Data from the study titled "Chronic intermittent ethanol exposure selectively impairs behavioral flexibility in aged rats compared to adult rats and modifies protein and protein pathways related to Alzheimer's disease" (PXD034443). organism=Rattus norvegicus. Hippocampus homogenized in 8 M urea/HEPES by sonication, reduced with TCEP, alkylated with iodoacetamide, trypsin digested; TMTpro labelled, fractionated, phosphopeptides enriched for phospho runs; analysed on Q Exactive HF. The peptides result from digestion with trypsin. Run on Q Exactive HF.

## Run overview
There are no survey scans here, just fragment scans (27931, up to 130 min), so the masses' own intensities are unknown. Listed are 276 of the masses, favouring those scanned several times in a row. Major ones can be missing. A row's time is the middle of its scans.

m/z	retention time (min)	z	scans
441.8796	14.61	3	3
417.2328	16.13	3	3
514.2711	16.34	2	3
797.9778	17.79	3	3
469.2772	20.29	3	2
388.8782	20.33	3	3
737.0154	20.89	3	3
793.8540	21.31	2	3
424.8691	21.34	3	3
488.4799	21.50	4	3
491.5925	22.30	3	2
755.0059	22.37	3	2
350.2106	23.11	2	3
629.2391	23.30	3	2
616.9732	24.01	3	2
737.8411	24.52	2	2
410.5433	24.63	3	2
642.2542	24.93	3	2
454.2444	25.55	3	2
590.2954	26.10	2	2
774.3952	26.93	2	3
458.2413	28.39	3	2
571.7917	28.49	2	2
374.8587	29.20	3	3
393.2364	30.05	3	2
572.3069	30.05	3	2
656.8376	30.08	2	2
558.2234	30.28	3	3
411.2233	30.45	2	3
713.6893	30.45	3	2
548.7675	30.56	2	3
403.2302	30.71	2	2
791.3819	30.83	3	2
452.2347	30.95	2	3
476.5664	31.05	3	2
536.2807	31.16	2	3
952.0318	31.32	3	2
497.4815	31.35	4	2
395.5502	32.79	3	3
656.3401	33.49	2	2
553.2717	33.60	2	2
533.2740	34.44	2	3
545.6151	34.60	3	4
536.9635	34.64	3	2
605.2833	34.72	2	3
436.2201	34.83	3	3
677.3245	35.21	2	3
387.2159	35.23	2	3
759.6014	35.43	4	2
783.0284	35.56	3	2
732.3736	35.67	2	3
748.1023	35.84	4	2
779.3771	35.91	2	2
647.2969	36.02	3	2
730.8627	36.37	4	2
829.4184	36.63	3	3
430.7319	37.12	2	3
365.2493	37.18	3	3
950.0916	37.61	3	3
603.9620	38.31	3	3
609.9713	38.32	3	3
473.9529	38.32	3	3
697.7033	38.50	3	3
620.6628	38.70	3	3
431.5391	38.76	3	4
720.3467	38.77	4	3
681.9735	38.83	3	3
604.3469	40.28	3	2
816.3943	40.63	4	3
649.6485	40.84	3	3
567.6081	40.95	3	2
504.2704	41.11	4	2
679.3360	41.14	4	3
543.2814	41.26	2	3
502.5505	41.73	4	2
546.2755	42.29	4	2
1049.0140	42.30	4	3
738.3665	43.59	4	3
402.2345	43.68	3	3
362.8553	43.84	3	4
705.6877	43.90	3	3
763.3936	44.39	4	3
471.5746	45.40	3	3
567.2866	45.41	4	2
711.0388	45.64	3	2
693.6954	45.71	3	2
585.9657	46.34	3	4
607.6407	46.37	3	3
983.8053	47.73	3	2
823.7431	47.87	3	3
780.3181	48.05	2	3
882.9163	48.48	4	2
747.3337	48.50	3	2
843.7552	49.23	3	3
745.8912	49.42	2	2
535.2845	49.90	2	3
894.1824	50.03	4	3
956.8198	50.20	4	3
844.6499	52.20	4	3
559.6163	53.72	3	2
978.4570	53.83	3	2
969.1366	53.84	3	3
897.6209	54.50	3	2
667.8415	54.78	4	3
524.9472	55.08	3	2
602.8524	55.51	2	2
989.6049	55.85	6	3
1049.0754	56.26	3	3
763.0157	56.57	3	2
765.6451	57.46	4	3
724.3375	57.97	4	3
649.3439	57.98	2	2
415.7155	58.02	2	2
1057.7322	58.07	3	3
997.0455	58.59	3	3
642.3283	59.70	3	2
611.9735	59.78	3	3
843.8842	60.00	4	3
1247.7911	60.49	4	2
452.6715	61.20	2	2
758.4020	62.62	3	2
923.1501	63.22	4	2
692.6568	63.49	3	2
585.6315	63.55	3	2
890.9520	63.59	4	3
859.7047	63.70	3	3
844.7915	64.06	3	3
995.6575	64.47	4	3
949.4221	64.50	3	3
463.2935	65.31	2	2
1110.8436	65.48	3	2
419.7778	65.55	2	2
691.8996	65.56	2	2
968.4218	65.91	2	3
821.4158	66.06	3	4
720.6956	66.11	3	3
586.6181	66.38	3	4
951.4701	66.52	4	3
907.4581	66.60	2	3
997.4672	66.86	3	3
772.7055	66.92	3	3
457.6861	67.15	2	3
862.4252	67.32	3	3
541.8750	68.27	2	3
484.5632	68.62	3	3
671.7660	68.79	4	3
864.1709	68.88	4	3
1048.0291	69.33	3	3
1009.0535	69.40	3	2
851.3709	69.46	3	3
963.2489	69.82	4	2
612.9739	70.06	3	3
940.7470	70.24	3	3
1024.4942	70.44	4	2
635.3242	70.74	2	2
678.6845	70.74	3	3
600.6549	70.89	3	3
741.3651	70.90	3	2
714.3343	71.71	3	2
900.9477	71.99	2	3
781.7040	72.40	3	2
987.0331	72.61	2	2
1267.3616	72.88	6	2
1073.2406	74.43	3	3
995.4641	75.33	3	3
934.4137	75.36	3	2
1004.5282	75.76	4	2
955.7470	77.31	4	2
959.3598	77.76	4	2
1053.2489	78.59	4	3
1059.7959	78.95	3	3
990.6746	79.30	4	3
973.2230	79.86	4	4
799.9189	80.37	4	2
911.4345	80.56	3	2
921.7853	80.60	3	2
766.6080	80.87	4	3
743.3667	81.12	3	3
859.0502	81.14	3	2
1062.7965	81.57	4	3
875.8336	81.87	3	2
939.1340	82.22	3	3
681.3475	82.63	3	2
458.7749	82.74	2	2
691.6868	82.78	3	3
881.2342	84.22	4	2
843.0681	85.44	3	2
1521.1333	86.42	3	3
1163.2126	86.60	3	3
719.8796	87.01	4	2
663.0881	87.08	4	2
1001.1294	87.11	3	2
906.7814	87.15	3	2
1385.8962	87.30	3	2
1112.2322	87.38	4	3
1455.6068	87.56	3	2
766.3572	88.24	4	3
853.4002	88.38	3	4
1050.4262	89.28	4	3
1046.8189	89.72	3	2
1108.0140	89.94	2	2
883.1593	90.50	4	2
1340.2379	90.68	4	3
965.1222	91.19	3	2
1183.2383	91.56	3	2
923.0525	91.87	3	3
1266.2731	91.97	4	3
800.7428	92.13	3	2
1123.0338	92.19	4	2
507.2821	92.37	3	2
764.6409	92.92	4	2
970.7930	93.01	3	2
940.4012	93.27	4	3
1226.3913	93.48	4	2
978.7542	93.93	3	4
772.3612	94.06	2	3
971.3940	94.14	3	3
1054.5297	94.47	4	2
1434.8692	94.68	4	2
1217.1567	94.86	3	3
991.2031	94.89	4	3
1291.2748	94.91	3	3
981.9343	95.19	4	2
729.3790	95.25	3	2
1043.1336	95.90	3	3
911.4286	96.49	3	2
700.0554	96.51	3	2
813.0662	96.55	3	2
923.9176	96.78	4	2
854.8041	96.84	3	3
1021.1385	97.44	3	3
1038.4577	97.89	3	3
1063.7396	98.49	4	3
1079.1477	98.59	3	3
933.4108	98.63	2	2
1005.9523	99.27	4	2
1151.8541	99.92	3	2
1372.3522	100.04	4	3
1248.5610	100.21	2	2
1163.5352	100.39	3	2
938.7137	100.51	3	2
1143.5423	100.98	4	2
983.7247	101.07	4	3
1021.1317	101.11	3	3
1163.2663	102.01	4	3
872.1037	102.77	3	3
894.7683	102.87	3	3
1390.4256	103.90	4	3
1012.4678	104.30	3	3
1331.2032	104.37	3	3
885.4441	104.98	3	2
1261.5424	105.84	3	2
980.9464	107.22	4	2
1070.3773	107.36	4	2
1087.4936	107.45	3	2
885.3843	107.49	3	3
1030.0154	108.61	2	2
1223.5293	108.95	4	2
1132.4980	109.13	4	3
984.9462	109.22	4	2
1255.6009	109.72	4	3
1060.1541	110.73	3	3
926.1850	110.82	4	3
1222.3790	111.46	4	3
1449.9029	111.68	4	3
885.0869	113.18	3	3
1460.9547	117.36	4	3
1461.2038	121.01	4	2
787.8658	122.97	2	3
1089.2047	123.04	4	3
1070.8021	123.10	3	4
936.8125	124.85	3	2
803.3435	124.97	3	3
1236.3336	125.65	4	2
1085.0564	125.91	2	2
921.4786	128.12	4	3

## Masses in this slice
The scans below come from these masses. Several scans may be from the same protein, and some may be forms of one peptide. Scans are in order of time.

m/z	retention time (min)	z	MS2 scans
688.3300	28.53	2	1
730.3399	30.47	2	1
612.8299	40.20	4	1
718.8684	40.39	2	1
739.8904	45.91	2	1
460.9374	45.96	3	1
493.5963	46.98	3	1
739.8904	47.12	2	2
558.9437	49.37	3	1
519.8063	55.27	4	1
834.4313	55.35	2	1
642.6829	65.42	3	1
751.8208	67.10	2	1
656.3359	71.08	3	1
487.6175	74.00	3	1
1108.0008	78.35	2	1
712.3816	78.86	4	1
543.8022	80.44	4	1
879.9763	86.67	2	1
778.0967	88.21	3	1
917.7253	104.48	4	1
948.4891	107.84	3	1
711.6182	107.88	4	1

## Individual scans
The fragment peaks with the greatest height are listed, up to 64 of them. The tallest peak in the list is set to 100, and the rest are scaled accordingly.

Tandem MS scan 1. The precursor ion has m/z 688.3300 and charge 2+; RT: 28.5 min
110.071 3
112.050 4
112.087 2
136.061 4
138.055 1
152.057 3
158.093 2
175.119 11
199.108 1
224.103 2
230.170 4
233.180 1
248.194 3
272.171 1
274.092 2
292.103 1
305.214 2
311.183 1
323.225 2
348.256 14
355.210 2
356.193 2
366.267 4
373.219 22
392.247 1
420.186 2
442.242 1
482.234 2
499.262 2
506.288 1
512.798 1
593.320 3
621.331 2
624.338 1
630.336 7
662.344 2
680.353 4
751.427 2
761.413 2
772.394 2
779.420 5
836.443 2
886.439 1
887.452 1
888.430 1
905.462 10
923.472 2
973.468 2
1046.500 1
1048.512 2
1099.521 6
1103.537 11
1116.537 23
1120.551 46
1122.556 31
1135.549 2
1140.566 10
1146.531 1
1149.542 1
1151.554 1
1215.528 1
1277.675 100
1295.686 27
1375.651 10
Match: (tmtpro)-SNSSVGS(ph)PTR
How sure: confident
Other possibilities: none
Assigned peaks: 112.09 is imm. R-NH3 | 158.09 is y1-NH3 | 175.12 is y1 | 305.21 is tag ion | 355.21 is y3-H2O | 356.19 is y3-NH3 | 373.22 is y3 | 392.25 is b1 | 442.24 is y4-H3PO4 | 499.26 is y5-H3PO4 | 506.29 is b2 | 593.32 is b3 | 662.34 is b4-H2O | 680.35 is b4 | 751.43 is a5 | 761.41 is b5-H2O | 772.39 is y8-H3PO4 | 779.42 is b5 | 836.44 is b6 | 886.44 is y9-H3PO4 | 905.46 is b7-H3PO4 | 1375.65 is precursor

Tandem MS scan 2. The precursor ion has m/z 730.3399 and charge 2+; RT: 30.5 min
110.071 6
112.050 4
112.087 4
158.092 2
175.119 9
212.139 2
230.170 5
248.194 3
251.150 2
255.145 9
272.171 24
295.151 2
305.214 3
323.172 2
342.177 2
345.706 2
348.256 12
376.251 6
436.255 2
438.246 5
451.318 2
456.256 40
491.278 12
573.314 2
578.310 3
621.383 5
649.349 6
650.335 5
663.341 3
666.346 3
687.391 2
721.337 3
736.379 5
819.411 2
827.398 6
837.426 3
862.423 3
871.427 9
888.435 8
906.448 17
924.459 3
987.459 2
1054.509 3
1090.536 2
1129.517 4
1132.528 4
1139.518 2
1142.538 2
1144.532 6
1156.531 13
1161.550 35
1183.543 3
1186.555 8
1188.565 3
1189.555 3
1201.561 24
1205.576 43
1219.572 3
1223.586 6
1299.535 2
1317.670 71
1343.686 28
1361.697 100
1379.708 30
Match: (tmtpro)-ADSASTS(ph)PSPR
How sure: probable
Other possibilities: none
Assigned peaks: 112.09 is imm. R-NH3 | 158.09 is y1-NH3 | 175.12 is y1 | 255.15 is y2-NH3 | 272.17 is y2 | 305.21 is tag ion | 342.18 is y3-NH3 | 348.26 is a1 | 376.25 is b1 | 438.25 is y4-H2O | 456.26 is y4 | 491.28 is b2 | 578.31 is b3 | 649.35 is b4 | 721.34 is precursor-H2O(2+) | 736.38 is b5 | 819.41 is b6-H2O | 837.43 is b6 | 871.43 is y9-H3PO4 | 906.45 is b7-H3PO4 | 1090.54 is b9-H3PO4

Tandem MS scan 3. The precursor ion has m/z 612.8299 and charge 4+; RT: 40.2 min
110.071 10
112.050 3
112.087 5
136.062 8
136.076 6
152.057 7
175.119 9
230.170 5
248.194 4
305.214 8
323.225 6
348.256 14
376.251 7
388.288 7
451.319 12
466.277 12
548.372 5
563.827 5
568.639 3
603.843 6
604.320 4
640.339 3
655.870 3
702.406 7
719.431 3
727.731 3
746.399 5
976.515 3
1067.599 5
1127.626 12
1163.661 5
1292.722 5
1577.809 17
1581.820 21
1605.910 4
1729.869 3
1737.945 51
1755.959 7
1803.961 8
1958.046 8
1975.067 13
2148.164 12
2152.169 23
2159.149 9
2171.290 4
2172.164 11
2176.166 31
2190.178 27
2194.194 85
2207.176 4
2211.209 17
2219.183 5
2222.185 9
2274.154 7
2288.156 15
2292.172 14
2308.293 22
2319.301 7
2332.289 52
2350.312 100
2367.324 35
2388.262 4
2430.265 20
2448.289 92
Match: (tmtpro)-APGSERRS(ph)PPGPGVPRPPPR
How sure: likely
Other possibilities: (tmtpro)-APGS(ph)ERRSPPGPGVPRPPPR - unlikely
The doubt is over which residue is modified.
Assigned peaks (first sequence): 112.09 is imm. R-NH3 | 175.12 is y1 | 305.21 is tag ion | 348.26 is a1 | 376.25 is b1 | 466.28 is y4 | 563.83 is y11(2+) | 603.84 is y12-NH3(2+) | 702.41 is y6-NH3 | 719.43 is y6 | 746.40 is b5 | 1127.63 is b8-H3PO4 | 1292.72 is y13-H3PO4 | 1729.87 is b14 | 1975.07 is y19-H3PO4 | 2448.29 is precursor

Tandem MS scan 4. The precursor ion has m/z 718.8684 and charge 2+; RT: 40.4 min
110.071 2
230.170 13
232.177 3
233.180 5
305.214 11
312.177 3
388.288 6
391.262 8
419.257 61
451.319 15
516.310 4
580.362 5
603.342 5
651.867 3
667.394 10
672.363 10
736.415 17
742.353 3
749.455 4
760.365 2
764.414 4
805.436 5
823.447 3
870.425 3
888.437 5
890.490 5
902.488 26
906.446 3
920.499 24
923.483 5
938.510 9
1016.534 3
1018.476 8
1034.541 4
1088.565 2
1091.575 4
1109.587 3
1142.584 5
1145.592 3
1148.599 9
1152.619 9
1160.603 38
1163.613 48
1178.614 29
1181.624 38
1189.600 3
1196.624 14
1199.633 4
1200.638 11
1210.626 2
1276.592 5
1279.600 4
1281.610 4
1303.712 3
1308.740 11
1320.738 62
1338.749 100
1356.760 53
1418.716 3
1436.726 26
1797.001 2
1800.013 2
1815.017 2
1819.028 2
Match: (tmtpro)-NPSS(ph)SEK(tmtpro)
How sure: confident
Other possibilities: none
Assigned peaks: 305.21 is tag ion | 391.26 is a1 | 419.26 is b1 | 451.32 is y1 | 516.31 is b2 | 580.36 is y2 | 603.34 is b3 | 667.39 is y3 | 672.36 is b4-H3PO4 | 736.42 is y4-H3PO4 | 823.45 is y5-H3PO4 | 888.44 is b6-H3PO4 | 920.50 is y6-H3PO4 | 1018.48 is y6 | 1436.73 is precursor

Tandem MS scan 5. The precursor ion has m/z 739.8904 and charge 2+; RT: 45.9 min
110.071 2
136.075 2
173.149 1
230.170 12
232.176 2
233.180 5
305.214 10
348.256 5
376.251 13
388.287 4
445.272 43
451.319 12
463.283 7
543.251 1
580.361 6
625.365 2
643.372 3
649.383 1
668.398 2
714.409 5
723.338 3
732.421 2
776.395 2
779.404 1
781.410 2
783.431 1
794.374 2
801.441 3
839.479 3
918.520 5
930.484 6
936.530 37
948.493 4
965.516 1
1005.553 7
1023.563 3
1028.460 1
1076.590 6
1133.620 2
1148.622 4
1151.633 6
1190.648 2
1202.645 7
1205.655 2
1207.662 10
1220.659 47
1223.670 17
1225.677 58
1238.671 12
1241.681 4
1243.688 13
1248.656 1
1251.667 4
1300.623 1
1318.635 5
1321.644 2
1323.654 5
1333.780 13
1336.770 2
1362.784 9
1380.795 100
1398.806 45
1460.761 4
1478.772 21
Match: (tmtpro)-AS(ph)PTASEK(tmtpro)
How sure: confident
Other possibilities: none
Assigned peaks: 305.21 is tag ion | 348.26 is a1 | 376.25 is b1 | 445.27 is b2-H3PO4 | 451.32 is y1 | 543.25 is b2 | 580.36 is y2 | 643.37 is b4-H3PO4 | 649.38 is y3-H2O | 714.41 is b5-H3PO4 | 723.34 is b4-H2O | 794.37 is b5-H2O | 801.44 is b6-H3PO4 | 839.48 is y5 | 918.52 is y6-H2O | 930.48 is b7-H3PO4 | 936.53 is y6 | 1005.55 is y7-H3PO4 | 1028.46 is b7 | 1478.77 is precursor

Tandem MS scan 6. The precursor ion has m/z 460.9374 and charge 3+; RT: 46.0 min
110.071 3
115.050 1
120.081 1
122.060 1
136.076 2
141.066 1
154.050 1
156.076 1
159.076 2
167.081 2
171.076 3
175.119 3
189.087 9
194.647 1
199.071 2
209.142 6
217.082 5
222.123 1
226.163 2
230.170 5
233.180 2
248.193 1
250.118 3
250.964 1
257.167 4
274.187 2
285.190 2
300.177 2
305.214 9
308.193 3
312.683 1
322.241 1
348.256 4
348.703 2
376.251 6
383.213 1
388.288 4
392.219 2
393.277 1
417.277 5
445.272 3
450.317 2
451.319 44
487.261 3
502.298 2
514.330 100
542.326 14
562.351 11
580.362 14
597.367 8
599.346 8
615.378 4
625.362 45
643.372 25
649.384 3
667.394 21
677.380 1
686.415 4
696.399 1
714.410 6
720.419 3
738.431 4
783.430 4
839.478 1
Compared with scan 5, this peptide measures about 97.98 Da lighter. The peaks in common include scan 5's b1, y1, y2 and y5. Moved by the same mass: scan 5's b2 to 445.27.
Match: (tmtpro)-AS(-h2o)PTASEK(tmtpro)
How sure: probable
Other possibilities: none
Assigned peaks: 141.07 is internal-AS-H2O | 159.08 is internal-AS | 167.08 is internal-S(-h2o)P | 189.09 is internal-SE-CO | 199.07 is internal-SE-H2O | 217.08 is internal-SE | 226.16 is y1(2+) | 305.21 is tag ion | 348.26 is a1 | 376.25 is b1 | 417.28 is a2 | 445.27 is b2 | 451.32 is y1 | 514.33 is a3 | 542.33 is b3 | 562.35 is y2-H2O | 580.36 is y2 | 615.38 is a4 | 625.36 is b4-H2O | 643.37 is b4 | 649.38 is y3-H2O | 667.39 is y3 | 686.42 is a5 | 696.40 is b5-H2O | 714.41 is b5 | 720.42 is y4-H2O | 738.43 is y4 | 783.43 is b6-H2O | 839.48 is y5

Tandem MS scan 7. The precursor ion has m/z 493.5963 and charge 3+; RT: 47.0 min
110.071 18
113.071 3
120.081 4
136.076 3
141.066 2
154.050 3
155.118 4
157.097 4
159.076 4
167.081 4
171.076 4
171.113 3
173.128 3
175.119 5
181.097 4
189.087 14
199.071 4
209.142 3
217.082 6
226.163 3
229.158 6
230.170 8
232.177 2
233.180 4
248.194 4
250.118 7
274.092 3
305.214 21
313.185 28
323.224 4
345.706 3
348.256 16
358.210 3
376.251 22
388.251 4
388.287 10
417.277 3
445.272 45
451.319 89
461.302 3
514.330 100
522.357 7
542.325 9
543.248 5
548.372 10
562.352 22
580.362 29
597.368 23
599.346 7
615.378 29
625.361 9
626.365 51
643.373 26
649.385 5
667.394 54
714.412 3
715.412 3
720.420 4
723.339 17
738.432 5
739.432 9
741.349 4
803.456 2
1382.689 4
The same neutral mass as scan 5, at another charge. Recurring here: that scan's b1, b2, y1 and y2.
Match: (tmtpro)-AS(ph)PTASEK(tmtpro)
How sure: confident
Other possibilities: none
Assigned peaks: 141.07 is internal-AS-H2O | 159.08 is internal-AS | 189.09 is internal-SE-CO | 199.07 is internal-SE-H2O | 217.08 is internal-SE | 226.16 is y1(2+) | 305.21 is tag ion | 348.26 is a1 | 376.25 is b1 | 445.27 is b2-H3PO4 | 451.32 is y1 | 542.33 is b3-H3PO4 | 543.25 is b2 | 562.35 is y2-H2O | 580.36 is y2 | 643.37 is b4-H3PO4 | 649.39 is y3-H2O | 667.39 is y3 | 714.41 is b5-H3PO4 | 720.42 is y4-H2O | 723.34 is b4-H2O | 738.43 is y4 | 741.35 is b4

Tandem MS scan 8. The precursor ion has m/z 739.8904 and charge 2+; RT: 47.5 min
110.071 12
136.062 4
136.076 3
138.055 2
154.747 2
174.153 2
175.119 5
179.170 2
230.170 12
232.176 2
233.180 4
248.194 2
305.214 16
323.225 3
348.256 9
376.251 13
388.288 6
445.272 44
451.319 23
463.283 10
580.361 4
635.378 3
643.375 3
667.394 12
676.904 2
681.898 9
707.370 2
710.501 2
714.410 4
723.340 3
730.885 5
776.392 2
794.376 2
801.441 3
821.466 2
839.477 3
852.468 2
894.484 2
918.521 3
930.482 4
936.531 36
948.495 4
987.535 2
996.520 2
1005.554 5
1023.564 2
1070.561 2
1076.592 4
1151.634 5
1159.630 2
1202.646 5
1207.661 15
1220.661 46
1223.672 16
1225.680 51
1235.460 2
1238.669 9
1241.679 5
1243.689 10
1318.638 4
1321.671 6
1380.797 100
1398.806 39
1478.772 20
The same precursor as scan 5, but 2 min later. Recurring here: scan 5's b1, y1, y2, y5 and y6.
Match: (tmtpro)-AS(ph)PTASEK(tmtpro)
How sure: confident
Other possibilities: none
Assigned peaks: 305.21 is tag ion | 348.26 is a1 | 376.25 is b1 | 445.27 is b2-H3PO4 | 451.32 is y1 | 580.36 is y2 | 643.38 is b4-H3PO4 | 667.39 is y3 | 714.41 is b5-H3PO4 | 723.34 is b4-H2O | 730.89 is precursor-H2O(2+) | 794.38 is b5-H2O | 801.44 is b6-H3PO4 | 821.47 is y5-H2O | 839.48 is y5 | 918.52 is y6-H2O | 930.48 is b7-H3PO4 | 936.53 is y6 | 1005.55 is y7-H3PO4 | 1478.77 is precursor

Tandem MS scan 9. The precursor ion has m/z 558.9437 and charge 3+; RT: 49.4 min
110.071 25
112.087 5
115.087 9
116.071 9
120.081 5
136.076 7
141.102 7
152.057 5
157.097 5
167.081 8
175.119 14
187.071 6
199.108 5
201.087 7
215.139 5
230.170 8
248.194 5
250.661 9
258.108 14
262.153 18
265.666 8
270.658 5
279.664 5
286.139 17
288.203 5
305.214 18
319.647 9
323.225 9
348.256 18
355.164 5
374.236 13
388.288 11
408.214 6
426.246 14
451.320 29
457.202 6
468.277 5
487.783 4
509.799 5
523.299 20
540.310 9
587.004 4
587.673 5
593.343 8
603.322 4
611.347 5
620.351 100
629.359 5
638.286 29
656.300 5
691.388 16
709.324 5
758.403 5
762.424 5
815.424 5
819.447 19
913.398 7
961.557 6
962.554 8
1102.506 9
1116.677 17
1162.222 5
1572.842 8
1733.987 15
Match: (tmtpro)-S(ph)PSAEGAAPPPGPR
How sure: confident
Other possibilities: none
Assigned peaks: 112.09 is imm. R-NH3 | 175.12 is y1 | 258.11 is internal-AEG | 262.15 is y5(2+) | 305.21 is tag ion | 426.25 is y4 | 523.30 is y5 | 603.32 is y6-NH3 | 620.35 is y6 | 629.36 is b4-H3PO4 | 638.29 is b3-H2O | 656.30 is b3 | 691.39 is y7 | 709.32 is b4-H2O | 758.40 is b5-H3PO4 | 762.42 is y8 | 815.42 is b6-H3PO4 | 819.45 is y9 | 913.40 is b6

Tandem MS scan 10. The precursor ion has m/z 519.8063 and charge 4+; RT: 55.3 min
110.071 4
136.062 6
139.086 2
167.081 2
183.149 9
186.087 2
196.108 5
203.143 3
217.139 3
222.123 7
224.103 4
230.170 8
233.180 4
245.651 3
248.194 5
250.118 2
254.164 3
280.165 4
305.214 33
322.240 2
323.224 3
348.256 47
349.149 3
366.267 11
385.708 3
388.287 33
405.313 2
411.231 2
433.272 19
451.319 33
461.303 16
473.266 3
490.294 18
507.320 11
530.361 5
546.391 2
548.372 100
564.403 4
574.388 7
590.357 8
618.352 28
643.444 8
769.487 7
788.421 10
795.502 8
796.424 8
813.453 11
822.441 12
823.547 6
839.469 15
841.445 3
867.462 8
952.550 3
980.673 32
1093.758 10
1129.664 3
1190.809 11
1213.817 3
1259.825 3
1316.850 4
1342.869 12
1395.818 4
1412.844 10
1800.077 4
Match: (tmtpro)-QGQTS(ph)PIK(tmtpro)PK(tmtpro)
How sure: probable
Other possibilities: (tmtpro)-QGQT(ph)SPIK(tmtpro)PK(tmtpro) - unlikely
The doubt is over which residue is modified.
Assigned peaks (first sequence): 186.09 is internal-GQ | 305.21 is tag ion | 433.27 is b1 | 451.32 is y1 | 473.27 is b2-NH3 | 490.29 is b2 | 530.36 is y2-H2O | 546.39 is internal-IK(tmtpro) | 548.37 is y2 | 590.36 is a3 | 618.35 is b3 | 643.44 is internal-PIK(tmtpro) | 788.42 is b5-H3PO4 | 813.45 is b9(2+) | 980.67 is y3 | 1093.76 is y4 | 1190.81 is y5 | 1259.83 is y6-H3PO4

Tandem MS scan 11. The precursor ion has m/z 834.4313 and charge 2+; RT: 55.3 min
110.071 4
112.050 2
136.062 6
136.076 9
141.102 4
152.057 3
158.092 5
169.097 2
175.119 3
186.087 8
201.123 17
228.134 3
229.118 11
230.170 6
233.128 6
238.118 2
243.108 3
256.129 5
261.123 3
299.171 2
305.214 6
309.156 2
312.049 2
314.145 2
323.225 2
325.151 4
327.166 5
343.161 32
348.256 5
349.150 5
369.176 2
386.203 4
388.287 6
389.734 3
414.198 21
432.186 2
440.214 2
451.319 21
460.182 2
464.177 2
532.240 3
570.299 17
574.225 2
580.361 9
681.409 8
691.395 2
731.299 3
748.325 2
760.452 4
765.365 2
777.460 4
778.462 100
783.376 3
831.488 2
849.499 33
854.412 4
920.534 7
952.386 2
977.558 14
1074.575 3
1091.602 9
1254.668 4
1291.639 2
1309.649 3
Match: DINAYNGAAPTEK(tmtpro)
How sure: confident
Other possibilities: none
Assigned peaks: 136.08 is imm. Y | 141.10 is internal-AP-CO | 158.09 is internal-NA-CO | 169.10 is internal-AP | 186.09 is internal-NA | 201.12 is a2 | 228.13 is internal-IN | 229.12 is b2 | 243.11 is internal-NGA | 299.17 is internal-INA | 305.21 is tag ion | 314.15 is internal-NGAA | 325.15 is b3-H2O | 343.16 is b3 | 349.15 is internal-NAY | 386.20 is a4 | 414.20 is b4 | 451.32 is y1 | 580.36 is y2 | 681.41 is y3 | 731.30 is b7-NH3 | 748.33 is b7 | 760.45 is y4-H2O | 778.46 is y4 | 831.49 is y5-H2O | 849.50 is y5 | 920.53 is y6 | 977.56 is y7 | 1074.58 is y8-NH3 | 1091.60 is y8 | 1254.67 is y9

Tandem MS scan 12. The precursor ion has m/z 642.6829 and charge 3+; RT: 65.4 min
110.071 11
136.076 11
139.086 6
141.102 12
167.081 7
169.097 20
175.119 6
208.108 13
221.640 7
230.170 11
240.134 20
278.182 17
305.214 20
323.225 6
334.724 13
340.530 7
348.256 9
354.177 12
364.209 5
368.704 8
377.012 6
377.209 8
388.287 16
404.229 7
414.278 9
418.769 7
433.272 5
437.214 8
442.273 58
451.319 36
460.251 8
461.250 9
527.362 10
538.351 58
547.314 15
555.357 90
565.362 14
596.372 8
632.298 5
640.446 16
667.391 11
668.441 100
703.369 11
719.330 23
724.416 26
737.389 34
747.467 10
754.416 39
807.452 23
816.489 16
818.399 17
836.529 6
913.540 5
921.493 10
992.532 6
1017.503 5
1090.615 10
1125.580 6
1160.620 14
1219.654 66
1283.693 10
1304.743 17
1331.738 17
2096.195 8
Match: (tmtpro)-HLIPAANT(ph)GESK(tmtpro)
How sure: confident
Other possibilities: none
Assigned peaks: 110.07 is imm. H | 141.10 is internal-PA-CO | 169.10 is internal-PA | 221.64 is b1(2+) | 240.13 is internal-PAA | 278.18 is b2(2+) | 305.21 is tag ion | 334.72 is b3(2+) | 354.18 is internal-PAAN | 404.23 is y5-H3PO4(2+) | 414.28 is a1 | 418.77 is b5(2+) | 442.27 is b1 | 451.32 is y1 | 461.25 is y6-H3PO4(2+) | 527.36 is a2 | 538.35 is y2 | 555.36 is b2 | 640.45 is a3 | 667.39 is y3 | 668.44 is b3 | 724.42 is y4 | 807.45 is y5-H3PO4 | 836.53 is b5 | 921.49 is y6-H3PO4 | 992.53 is y7-H3PO4 | 1160.62 is y9-H3PO4

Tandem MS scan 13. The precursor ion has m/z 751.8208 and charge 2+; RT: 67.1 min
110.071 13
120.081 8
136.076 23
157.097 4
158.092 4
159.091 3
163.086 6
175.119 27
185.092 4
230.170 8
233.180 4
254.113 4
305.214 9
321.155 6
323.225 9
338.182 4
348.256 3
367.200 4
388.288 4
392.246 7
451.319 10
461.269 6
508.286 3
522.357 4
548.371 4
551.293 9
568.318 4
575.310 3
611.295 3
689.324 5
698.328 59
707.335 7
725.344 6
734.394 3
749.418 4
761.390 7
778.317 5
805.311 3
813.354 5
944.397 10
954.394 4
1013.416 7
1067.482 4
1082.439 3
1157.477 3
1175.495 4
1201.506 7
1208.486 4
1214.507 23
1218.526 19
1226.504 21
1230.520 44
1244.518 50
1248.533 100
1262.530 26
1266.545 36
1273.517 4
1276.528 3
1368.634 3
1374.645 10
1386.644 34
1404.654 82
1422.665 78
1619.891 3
Match: (tmtpro)-SS(ph)MDSC(cam)LYR
How sure: confident
Other possibilities: none
Assigned peaks: 136.08 is imm. Y | 158.09 is y1-NH3 | 175.12 is y1 | 305.21 is tag ion | 321.16 is y2-NH3 | 338.18 is y2 | 392.25 is b1 | 461.27 is b2-H3PO4 | 611.30 is y4 | 698.33 is y5 | 707.34 is b4-H3PO4 | 805.31 is b4 | 813.35 is y6 | 944.40 is y7 | 954.39 is b6-H3PO4 | 1013.42 is y8-H3PO4 | 1067.48 is b7-H3PO4

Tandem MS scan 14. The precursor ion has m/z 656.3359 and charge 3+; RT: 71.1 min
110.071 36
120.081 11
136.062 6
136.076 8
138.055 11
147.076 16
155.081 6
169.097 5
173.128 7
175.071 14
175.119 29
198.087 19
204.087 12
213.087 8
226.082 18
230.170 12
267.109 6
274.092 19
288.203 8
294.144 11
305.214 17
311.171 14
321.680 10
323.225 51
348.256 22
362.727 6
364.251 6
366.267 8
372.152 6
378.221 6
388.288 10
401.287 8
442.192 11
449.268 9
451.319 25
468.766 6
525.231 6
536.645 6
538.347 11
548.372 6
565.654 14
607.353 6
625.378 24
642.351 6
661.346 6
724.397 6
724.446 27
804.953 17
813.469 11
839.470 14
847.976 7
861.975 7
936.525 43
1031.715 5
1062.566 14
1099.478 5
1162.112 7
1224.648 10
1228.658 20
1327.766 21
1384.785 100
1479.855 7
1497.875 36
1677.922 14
Match: (tmtpro)-SSSQLGS(ph)PDVSHLIR
How sure: possible
Other possibilities: (tmtpro)-SS(ph)SQLGSPDVSHLIR - unlikely; (tmtpro)-SSS(ph)QLGSPDVSHLIR - unlikely; (tmtpro)-S(ph)SSQLGSPDVSHLIR - unlikely
The doubt is over which residue is modified.
Assigned peaks (first sequence): 110.07 is imm. H | 175.12 is y1 | 288.20 is y2 | 305.21 is tag ion | 362.73 is y6(2+) | 364.25 is a1 | 401.29 is y3 | 468.77 is y8(2+) | 538.35 is y4 | 625.38 is y5 | 724.45 is y6 | 839.47 is y7 | 936.53 is y8 | 1062.57 is y10-H3PO4

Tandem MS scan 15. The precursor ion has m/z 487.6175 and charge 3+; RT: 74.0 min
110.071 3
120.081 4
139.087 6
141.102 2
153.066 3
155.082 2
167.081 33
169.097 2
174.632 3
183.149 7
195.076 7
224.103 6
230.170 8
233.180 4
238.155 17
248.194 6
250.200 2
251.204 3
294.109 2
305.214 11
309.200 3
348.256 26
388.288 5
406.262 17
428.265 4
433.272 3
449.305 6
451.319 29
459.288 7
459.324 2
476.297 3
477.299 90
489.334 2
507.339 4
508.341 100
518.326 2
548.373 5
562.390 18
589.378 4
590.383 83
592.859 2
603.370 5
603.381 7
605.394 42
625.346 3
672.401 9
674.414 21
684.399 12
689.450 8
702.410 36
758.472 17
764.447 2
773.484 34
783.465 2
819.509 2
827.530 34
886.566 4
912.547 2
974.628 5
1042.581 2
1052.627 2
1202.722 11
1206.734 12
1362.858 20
Match: (tmtpro)-TALVS(ph)PGK(tmtpro)
How sure: confident
Other possibilities: none
Assigned peaks: 155.08 is internal-PG | 305.21 is tag ion | 406.26 is b1 | 449.31 is a2 | 451.32 is y1 | 459.29 is b2-H2O | 477.30 is b2 | 508.34 is y2 | 562.39 is a3 | 590.38 is b3 | 605.39 is y3 | 674.41 is y4-H3PO4 | 689.45 is b4 | 758.47 is b5-H3PO4 | 773.48 is y5-H3PO4 | 886.57 is y6-H3PO4 | 912.55 is b7-H3PO4

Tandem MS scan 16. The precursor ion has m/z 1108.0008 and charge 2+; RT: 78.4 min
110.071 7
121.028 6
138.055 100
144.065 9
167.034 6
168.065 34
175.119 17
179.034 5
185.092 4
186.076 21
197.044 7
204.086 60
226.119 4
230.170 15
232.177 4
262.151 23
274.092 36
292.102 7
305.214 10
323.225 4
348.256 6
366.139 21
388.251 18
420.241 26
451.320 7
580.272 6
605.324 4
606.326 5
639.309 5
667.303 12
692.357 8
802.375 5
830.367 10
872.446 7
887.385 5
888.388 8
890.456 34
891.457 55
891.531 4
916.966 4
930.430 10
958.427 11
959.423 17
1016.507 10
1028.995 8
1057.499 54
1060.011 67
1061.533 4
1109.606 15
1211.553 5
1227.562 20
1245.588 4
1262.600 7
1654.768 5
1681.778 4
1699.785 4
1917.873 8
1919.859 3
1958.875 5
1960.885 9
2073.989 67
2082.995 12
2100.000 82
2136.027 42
Match: (tmtpro)-DC(cam)SYGAVTS(ph)PTSTLESR
How sure: probable
Other possibilities: none
Assigned peaks: 175.12 is y1 | 262.15 is y2 | 305.21 is tag ion | 420.24 is b1 | 580.27 is b2 | 605.32 is y5 | 639.31 is a3 | 667.30 is b3 | 692.36 is y6 | 802.38 is a4 | 830.37 is b4 | 872.45 is y8-H2O | 887.39 is b5 | 890.46 is y8 | 930.43 is a6 | 958.43 is b6 | 1057.50 is b7 | 1227.56 is b9-H3PO4

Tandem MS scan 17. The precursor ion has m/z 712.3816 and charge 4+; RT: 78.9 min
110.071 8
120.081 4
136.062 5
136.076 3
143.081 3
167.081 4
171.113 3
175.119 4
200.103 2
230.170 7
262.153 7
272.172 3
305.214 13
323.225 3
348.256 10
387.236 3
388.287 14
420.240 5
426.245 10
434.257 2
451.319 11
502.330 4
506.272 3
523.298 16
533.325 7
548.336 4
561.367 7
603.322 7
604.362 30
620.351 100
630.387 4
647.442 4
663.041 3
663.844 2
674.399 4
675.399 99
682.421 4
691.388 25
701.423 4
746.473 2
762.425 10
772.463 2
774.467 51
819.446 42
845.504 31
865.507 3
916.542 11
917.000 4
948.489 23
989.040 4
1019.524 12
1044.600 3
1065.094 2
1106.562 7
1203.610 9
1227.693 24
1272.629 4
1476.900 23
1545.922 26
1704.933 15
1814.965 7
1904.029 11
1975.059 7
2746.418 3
Against scan 9, the neutral mass is about 1171.69 Da heavier. The peaks in common include that scan's y1, y4, y5, y5(2+), y6, y7, y8 and y9.
Match: (tmtpro)-DLAAVAAQK(tmtpro)S(ph)PSAEGAAPPPGPR
How sure: confident
Other possibilities: none
Assigned peaks: 143.08 is internal-AA | 171.11 is internal-AV | 175.12 is y1 | 200.10 is internal-AQ | 262.15 is y5(2+) | 272.17 is y2 | 305.21 is tag ion | 420.24 is b1 | 426.25 is y4 | 506.27 is y5-NH3 | 523.30 is y5 | 533.33 is b2 | 561.37 is internal-QK(tmtpro) | 603.32 is y6-NH3 | 604.36 is b3 | 620.35 is y6 | 675.40 is b4 | 691.39 is y7 | 746.47 is a5 | 762.43 is y8 | 774.47 is b5 | 819.45 is y9 | 845.50 is b6 | 865.51 is b12-H3PO4(2+) | 916.54 is b7 | 917.00 is y16-H3PO4(2+) | 948.49 is y10 | 1019.52 is y11 | 1044.60 is b8 | 1065.09 is b17-H3PO4(2+) | 1106.56 is y12 | 1203.61 is y13 | 1272.63 is y14-H3PO4 | 1476.90 is b9 | 1545.92 is b10-H3PO4 | 1704.93 is y15-H3PO4 | 1904.03 is y17-H3PO4 | 1975.06 is y18-H3PO4

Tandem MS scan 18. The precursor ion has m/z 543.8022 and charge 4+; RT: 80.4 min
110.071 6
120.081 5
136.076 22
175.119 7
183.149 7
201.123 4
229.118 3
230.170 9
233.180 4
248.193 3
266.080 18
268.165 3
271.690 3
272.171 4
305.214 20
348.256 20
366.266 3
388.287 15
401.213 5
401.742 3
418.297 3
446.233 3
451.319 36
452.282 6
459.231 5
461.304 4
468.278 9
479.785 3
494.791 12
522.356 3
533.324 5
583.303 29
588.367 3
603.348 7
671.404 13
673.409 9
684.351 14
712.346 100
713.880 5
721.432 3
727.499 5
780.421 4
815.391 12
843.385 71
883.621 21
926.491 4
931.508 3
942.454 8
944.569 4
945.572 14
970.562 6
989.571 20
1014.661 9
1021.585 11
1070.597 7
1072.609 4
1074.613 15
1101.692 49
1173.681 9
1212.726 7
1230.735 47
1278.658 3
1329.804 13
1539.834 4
Match: (tmtpro)-YDEMVESMK(tmtpro)K(tmtpro)
How sure: confident
Other possibilities: none
Assigned peaks: 136.08 is imm. Y | 201.12 is internal-VE-CO | 229.12 is internal-VE | 305.21 is tag ion | 451.32 is y1 | 468.28 is b1 | 583.30 is b2 | 684.35 is a3 | 712.35 is b3 | 780.42 is internal-ESMK(tmtpro) | 815.39 is a4 | 843.39 is b4 | 883.62 is y2 | 942.45 is b5 | 1014.66 is y3 | 1101.69 is y4 | 1212.73 is y5-H2O | 1230.74 is y5 | 1329.80 is y6

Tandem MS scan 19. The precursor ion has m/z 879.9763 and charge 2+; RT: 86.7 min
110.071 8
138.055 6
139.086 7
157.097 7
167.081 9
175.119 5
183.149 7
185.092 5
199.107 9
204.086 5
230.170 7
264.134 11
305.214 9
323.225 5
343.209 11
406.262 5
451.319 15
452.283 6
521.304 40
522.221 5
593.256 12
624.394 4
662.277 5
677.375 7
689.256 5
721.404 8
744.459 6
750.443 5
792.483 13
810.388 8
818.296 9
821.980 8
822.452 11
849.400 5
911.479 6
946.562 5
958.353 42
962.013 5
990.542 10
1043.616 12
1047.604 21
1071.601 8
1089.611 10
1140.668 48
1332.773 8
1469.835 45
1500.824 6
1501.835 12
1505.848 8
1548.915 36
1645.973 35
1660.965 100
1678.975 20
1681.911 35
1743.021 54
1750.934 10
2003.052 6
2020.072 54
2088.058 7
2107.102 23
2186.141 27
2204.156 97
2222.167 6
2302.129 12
Match: (tmtpro)-FS(ph)PPPVGGQGK(tmtpro)
How sure: probable
Other possibilities: none
Assigned peaks: 305.21 is tag ion | 451.32 is y1 | 452.28 is b1 | 521.30 is b2-H3PO4 | 750.44 is y5 | 946.56 is y7 | 1043.62 is y8 | 1140.67 is y9

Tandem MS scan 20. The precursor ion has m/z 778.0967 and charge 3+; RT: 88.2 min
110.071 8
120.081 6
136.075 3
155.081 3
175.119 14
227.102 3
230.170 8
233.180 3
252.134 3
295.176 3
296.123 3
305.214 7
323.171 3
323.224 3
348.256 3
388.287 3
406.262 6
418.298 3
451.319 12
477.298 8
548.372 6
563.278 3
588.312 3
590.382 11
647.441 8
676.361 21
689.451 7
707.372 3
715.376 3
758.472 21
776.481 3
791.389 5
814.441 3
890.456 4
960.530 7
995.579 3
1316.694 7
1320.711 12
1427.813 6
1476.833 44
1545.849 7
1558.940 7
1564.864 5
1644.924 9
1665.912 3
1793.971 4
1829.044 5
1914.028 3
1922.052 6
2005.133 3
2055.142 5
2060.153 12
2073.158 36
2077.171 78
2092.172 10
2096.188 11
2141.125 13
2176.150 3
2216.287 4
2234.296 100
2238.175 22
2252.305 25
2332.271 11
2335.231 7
Relative to scan 15, this peptide measures about 871.44 Da heavier. Shared peaks include that scan's b1, b2, b3 and b4. Moved by the same mass: scan 15's y3 to 1476.83 (y11 here).
Match: (tmtpro)-TALVS(ph)PGK(tmtpro)VDLTASER
How sure: confident
Other possibilities: none
Assigned peaks: 175.12 is y1 | 305.21 is tag ion | 406.26 is b1 | 477.30 is b2 | 563.28 is y5 | 590.38 is b3 | 676.36 is y6 | 689.45 is b4 | 758.47 is b5-H3PO4 | 791.39 is y7 | 890.46 is y8 | 1476.83 is y11 | 1545.85 is y12-H3PO4 | 1558.94 is b10-H3PO4 | 1644.92 is y13-H3PO4 | 1829.04 is y15-H3PO4 | 2141.13 is b15-NH3 | 2332.27 is precursor

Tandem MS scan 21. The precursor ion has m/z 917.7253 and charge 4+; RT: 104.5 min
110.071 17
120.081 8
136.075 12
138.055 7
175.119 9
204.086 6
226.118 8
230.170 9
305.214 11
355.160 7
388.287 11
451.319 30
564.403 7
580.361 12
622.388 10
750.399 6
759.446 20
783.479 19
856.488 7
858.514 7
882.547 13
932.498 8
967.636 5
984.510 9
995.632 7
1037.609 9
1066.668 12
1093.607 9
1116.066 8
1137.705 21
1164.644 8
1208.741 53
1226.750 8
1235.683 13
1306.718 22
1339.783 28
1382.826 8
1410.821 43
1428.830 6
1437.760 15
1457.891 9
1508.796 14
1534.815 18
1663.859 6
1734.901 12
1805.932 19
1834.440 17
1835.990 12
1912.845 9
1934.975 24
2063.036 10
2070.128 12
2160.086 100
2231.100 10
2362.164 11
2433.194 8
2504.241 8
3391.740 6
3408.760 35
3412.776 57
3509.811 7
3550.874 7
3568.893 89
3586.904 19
Match: (tmtpro)-VRPGS(ph)VLAAAMAPQEAAEPVRDVSWDEK(tmtpro)
How sure: confident
Other possibilities: none
Assigned peaks: 226.12 is internal-PQ | 305.21 is tag ion | 355.16 is internal-PQE | 451.32 is y1 | 580.36 is y2 | 783.48 is b5-H3PO4 | 882.55 is b6-H3PO4 | 995.63 is b7-H3PO4 | 1066.67 is b8-H3PO4 | 1093.61 is b7 | 1116.07 is b19(2+) | 1137.71 is b9-H3PO4 | 1164.64 is b8 | 1208.74 is b10-H3PO4 | 1235.68 is b9 | 1306.72 is b10 | 1339.78 is b11-H3PO4 | 1410.82 is b12-H3PO4 | 1437.76 is b11 | 1508.80 is b12 | 1534.82 is y10 | 1663.86 is y11 | 1734.90 is y12 | 1805.93 is y13 | 1834.44 is precursor(2+) | 1934.98 is y14 | 2063.04 is y15 | 2160.09 is y16 | 2231.10 is b19 | 2362.16 is y18 | 2433.19 is y19 | 2504.24 is y20

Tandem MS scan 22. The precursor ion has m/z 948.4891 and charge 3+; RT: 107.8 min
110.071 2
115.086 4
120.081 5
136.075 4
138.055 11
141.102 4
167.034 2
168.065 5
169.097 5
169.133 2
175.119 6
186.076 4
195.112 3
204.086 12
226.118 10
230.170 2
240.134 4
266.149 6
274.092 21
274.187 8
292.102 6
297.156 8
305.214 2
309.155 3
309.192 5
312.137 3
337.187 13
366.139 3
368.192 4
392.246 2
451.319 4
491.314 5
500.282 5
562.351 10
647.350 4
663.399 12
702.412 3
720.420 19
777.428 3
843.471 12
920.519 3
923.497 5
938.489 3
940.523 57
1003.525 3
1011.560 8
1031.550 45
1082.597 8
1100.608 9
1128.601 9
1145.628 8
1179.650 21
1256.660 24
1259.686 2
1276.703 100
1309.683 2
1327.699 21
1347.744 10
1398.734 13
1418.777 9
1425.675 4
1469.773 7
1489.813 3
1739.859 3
Match: (tmtpro)-SVATGPMT(ph)PQAAAPPAAPPVFPEVR
How sure: confident
Other possibilities: none
Assigned peaks: 120.08 is imm. F | 141.10 is internal-AP-CO | 169.10 is internal-AP | 175.12 is y1 | 195.11 is internal-PP | 226.12 is internal-PQ | 240.13 is internal-AAP | 266.15 is internal-APP | 274.19 is y2 | 297.16 is internal-PQA | 305.21 is tag ion | 337.19 is internal-AAPP | 368.19 is internal-PQAA | 392.25 is b1 | 491.31 is b2 | 500.28 is y4 | 562.35 is b3 | 647.35 is y5 | 663.40 is b4 | 702.41 is b5-H2O | 720.42 is b5 | 843.47 is y7 | 923.50 is y8-NH3 | 940.52 is y8 | 1011.56 is y9 | 1031.55 is b8-H3PO4 | 1082.60 is y10 | 1128.60 is b9-H3PO4 | 1179.65 is y11 | 1256.66 is b10-H3PO4 | 1259.69 is y12-NH3 | 1276.70 is y12 | 1327.70 is b11-H3PO4 | 1347.74 is y13 | 1398.73 is b12-H3PO4 | 1418.78 is y14 | 1425.68 is b11 | 1469.77 is b13-H3PO4 | 1489.81 is y15

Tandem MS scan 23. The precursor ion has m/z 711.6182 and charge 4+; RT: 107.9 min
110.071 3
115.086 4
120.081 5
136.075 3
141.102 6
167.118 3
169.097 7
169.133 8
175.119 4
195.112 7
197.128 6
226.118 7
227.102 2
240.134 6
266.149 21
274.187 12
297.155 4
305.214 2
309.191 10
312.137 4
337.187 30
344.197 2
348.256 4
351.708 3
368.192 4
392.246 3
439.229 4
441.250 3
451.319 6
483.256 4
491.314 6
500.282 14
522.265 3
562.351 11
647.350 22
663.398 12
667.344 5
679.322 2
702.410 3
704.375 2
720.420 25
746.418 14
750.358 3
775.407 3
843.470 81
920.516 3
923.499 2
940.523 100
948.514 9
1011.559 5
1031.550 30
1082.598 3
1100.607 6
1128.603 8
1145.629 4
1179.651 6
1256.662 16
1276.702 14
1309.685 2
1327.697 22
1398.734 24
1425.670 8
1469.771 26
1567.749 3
Same neutral mass as scan 22, at another charge and at about the same time. The peaks in common include scan 22's y4, y5, y7, y8, y9, y10, y11 and y12.
Match: (tmtpro)-SVATGPMT(ph)PQAAAPPAAPPVFPEVR
How sure: confident
Other possibilities: none
Assigned peaks: 120.08 is imm. F | 141.10 is internal-AP-CO | 167.12 is internal-PP-CO | 169.10 is internal-AP | 169.13 is internal-PV-CO | 175.12 is y1 | 195.11 is internal-PP | 197.13 is internal-PV | 226.12 is internal-PQ | 227.10 is internal-PE | 240.13 is internal-AAP | 266.15 is internal-APP | 274.19 is y2 | 297.16 is internal-PQA | 305.21 is tag ion | 337.19 is internal-AAPP | 344.20 is internal-PVF | 368.19 is internal-PQAA | 392.25 is b1 | 439.23 is internal-PQAAA | 441.25 is internal-PPVF | 483.26 is y4-NH3 | 491.31 is b2 | 500.28 is y4 | 562.35 is b3 | 647.35 is y5 | 663.40 is b4 | 667.34 is internal-PPVFPE | 702.41 is b5-H2O | 720.42 is b5 | 746.42 is y6 | 843.47 is y7 | 920.52 is a7 | 923.50 is y8-NH3 | 940.52 is y8 | 948.51 is b7 | 1011.56 is y9 | 1031.55 is b8-H3PO4 | 1082.60 is y10 | 1128.60 is b9-H3PO4 | 1179.65 is y11 | 1256.66 is b10-H3PO4 | 1276.70 is y12 | 1327.70 is b11-H3PO4 | 1398.73 is b12-H3PO4 | 1425.67 is b11 | 1469.77 is b13-H3PO4 | 1567.75 is b13

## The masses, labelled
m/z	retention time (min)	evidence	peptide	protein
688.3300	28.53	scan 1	(tmtpro)-SNSSVGS(ph)PTR	Tanc2
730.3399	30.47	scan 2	(tmtpro)-ADSASTS(ph)PSPR	Gprin1
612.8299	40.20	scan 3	(tmtpro)-APGSERRS(ph)PPGPGVPRPPPR (site uncertain)	Tmem163
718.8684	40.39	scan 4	(tmtpro)-NPSS(ph)SEK(tmtpro)	Gprin1
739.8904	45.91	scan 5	(tmtpro)-AS(ph)PTASEK(tmtpro)	Gprin1
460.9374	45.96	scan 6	(tmtpro)-AS(-h2o)PTASEK(tmtpro)	Gprin1
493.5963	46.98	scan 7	(tmtpro)-AS(ph)PTASEK(tmtpro)	Gprin1
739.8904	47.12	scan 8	(tmtpro)-AS(ph)PTASEK(tmtpro)	Gprin1
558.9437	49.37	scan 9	(tmtpro)-S(ph)PSAEGAAPPPGPR	Gprin1
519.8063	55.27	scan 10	(tmtpro)-QGQTS(ph)PIK(tmtpro)PK(tmtpro) (site uncertain)	Tanc2
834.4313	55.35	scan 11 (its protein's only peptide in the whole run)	DINAYNGAAPTEK(tmtpro)	Prdx6 (rests on one peptide)
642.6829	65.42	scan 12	(tmtpro)-HLIPAANT(ph)GESK(tmtpro)	Ywhae
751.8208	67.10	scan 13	(tmtpro)-SS(ph)MDSC(cam)LYR	Tanc2
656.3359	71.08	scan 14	(tmtpro)-SSSQLGS(ph)PDVSHLIR (site uncertain)	Tanc2
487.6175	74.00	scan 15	(tmtpro)-TALVS(ph)PGK(tmtpro)	Gprin1
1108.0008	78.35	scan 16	(tmtpro)-DC(cam)SYGAVTS(ph)PTSTLESR	Tanc2
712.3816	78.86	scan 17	(tmtpro)-DLAAVAAQK(tmtpro)S(ph)PSAEGAAPPPGPR	Gprin1
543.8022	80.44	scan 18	(tmtpro)-YDEMVESMK(tmtpro)K(tmtpro)	Ywhae
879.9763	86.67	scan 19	(tmtpro)-FS(ph)PPPVGGQGK(tmtpro)	Tanc2
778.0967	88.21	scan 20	(tmtpro)-TALVS(ph)PGK(tmtpro)VDLTASER	Gprin1
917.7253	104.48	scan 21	(tmtpro)-VRPGS(ph)VLAAAMAPQEAAEPVRDVSWDEK(tmtpro)	Gprin1
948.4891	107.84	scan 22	(tmtpro)-SVATGPMT(ph)PQAAAPPAAPPVFPEVR	Gprin1
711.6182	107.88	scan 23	(tmtpro)-SVATGPMT(ph)PQAAAPPAAPPVFPEVR	Gprin1

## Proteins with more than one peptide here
- Scans 1, 10, 13, 14, 16 and 19: 6 peptides of Protein TANC2 (Tanc2, F1LTE0). These scans cover residues 161-177, 219-227, 1472-1481, 1518-1528, 1740-1754 and 1975-1984 of its 1992 residues.
- Scans 2, 4, 5, 6, 7, 8, 9, 15, 17, 20, 21, 22 and 23: 9 peptides of G protein-regulated inducer of neurite outgrowth 1 (Gprin1, A0A8I6AJM0). These scans cover residues 93-99, 454-461, 502-517, 598-608, 666-688 and 772-824 of its 914 residues.
- Scans 12 and 18: 2 peptides of 14-3-3 protein epsilon (Ywhae, P62260). These scans cover residues 20-29 and 107-118 of its 255 residues.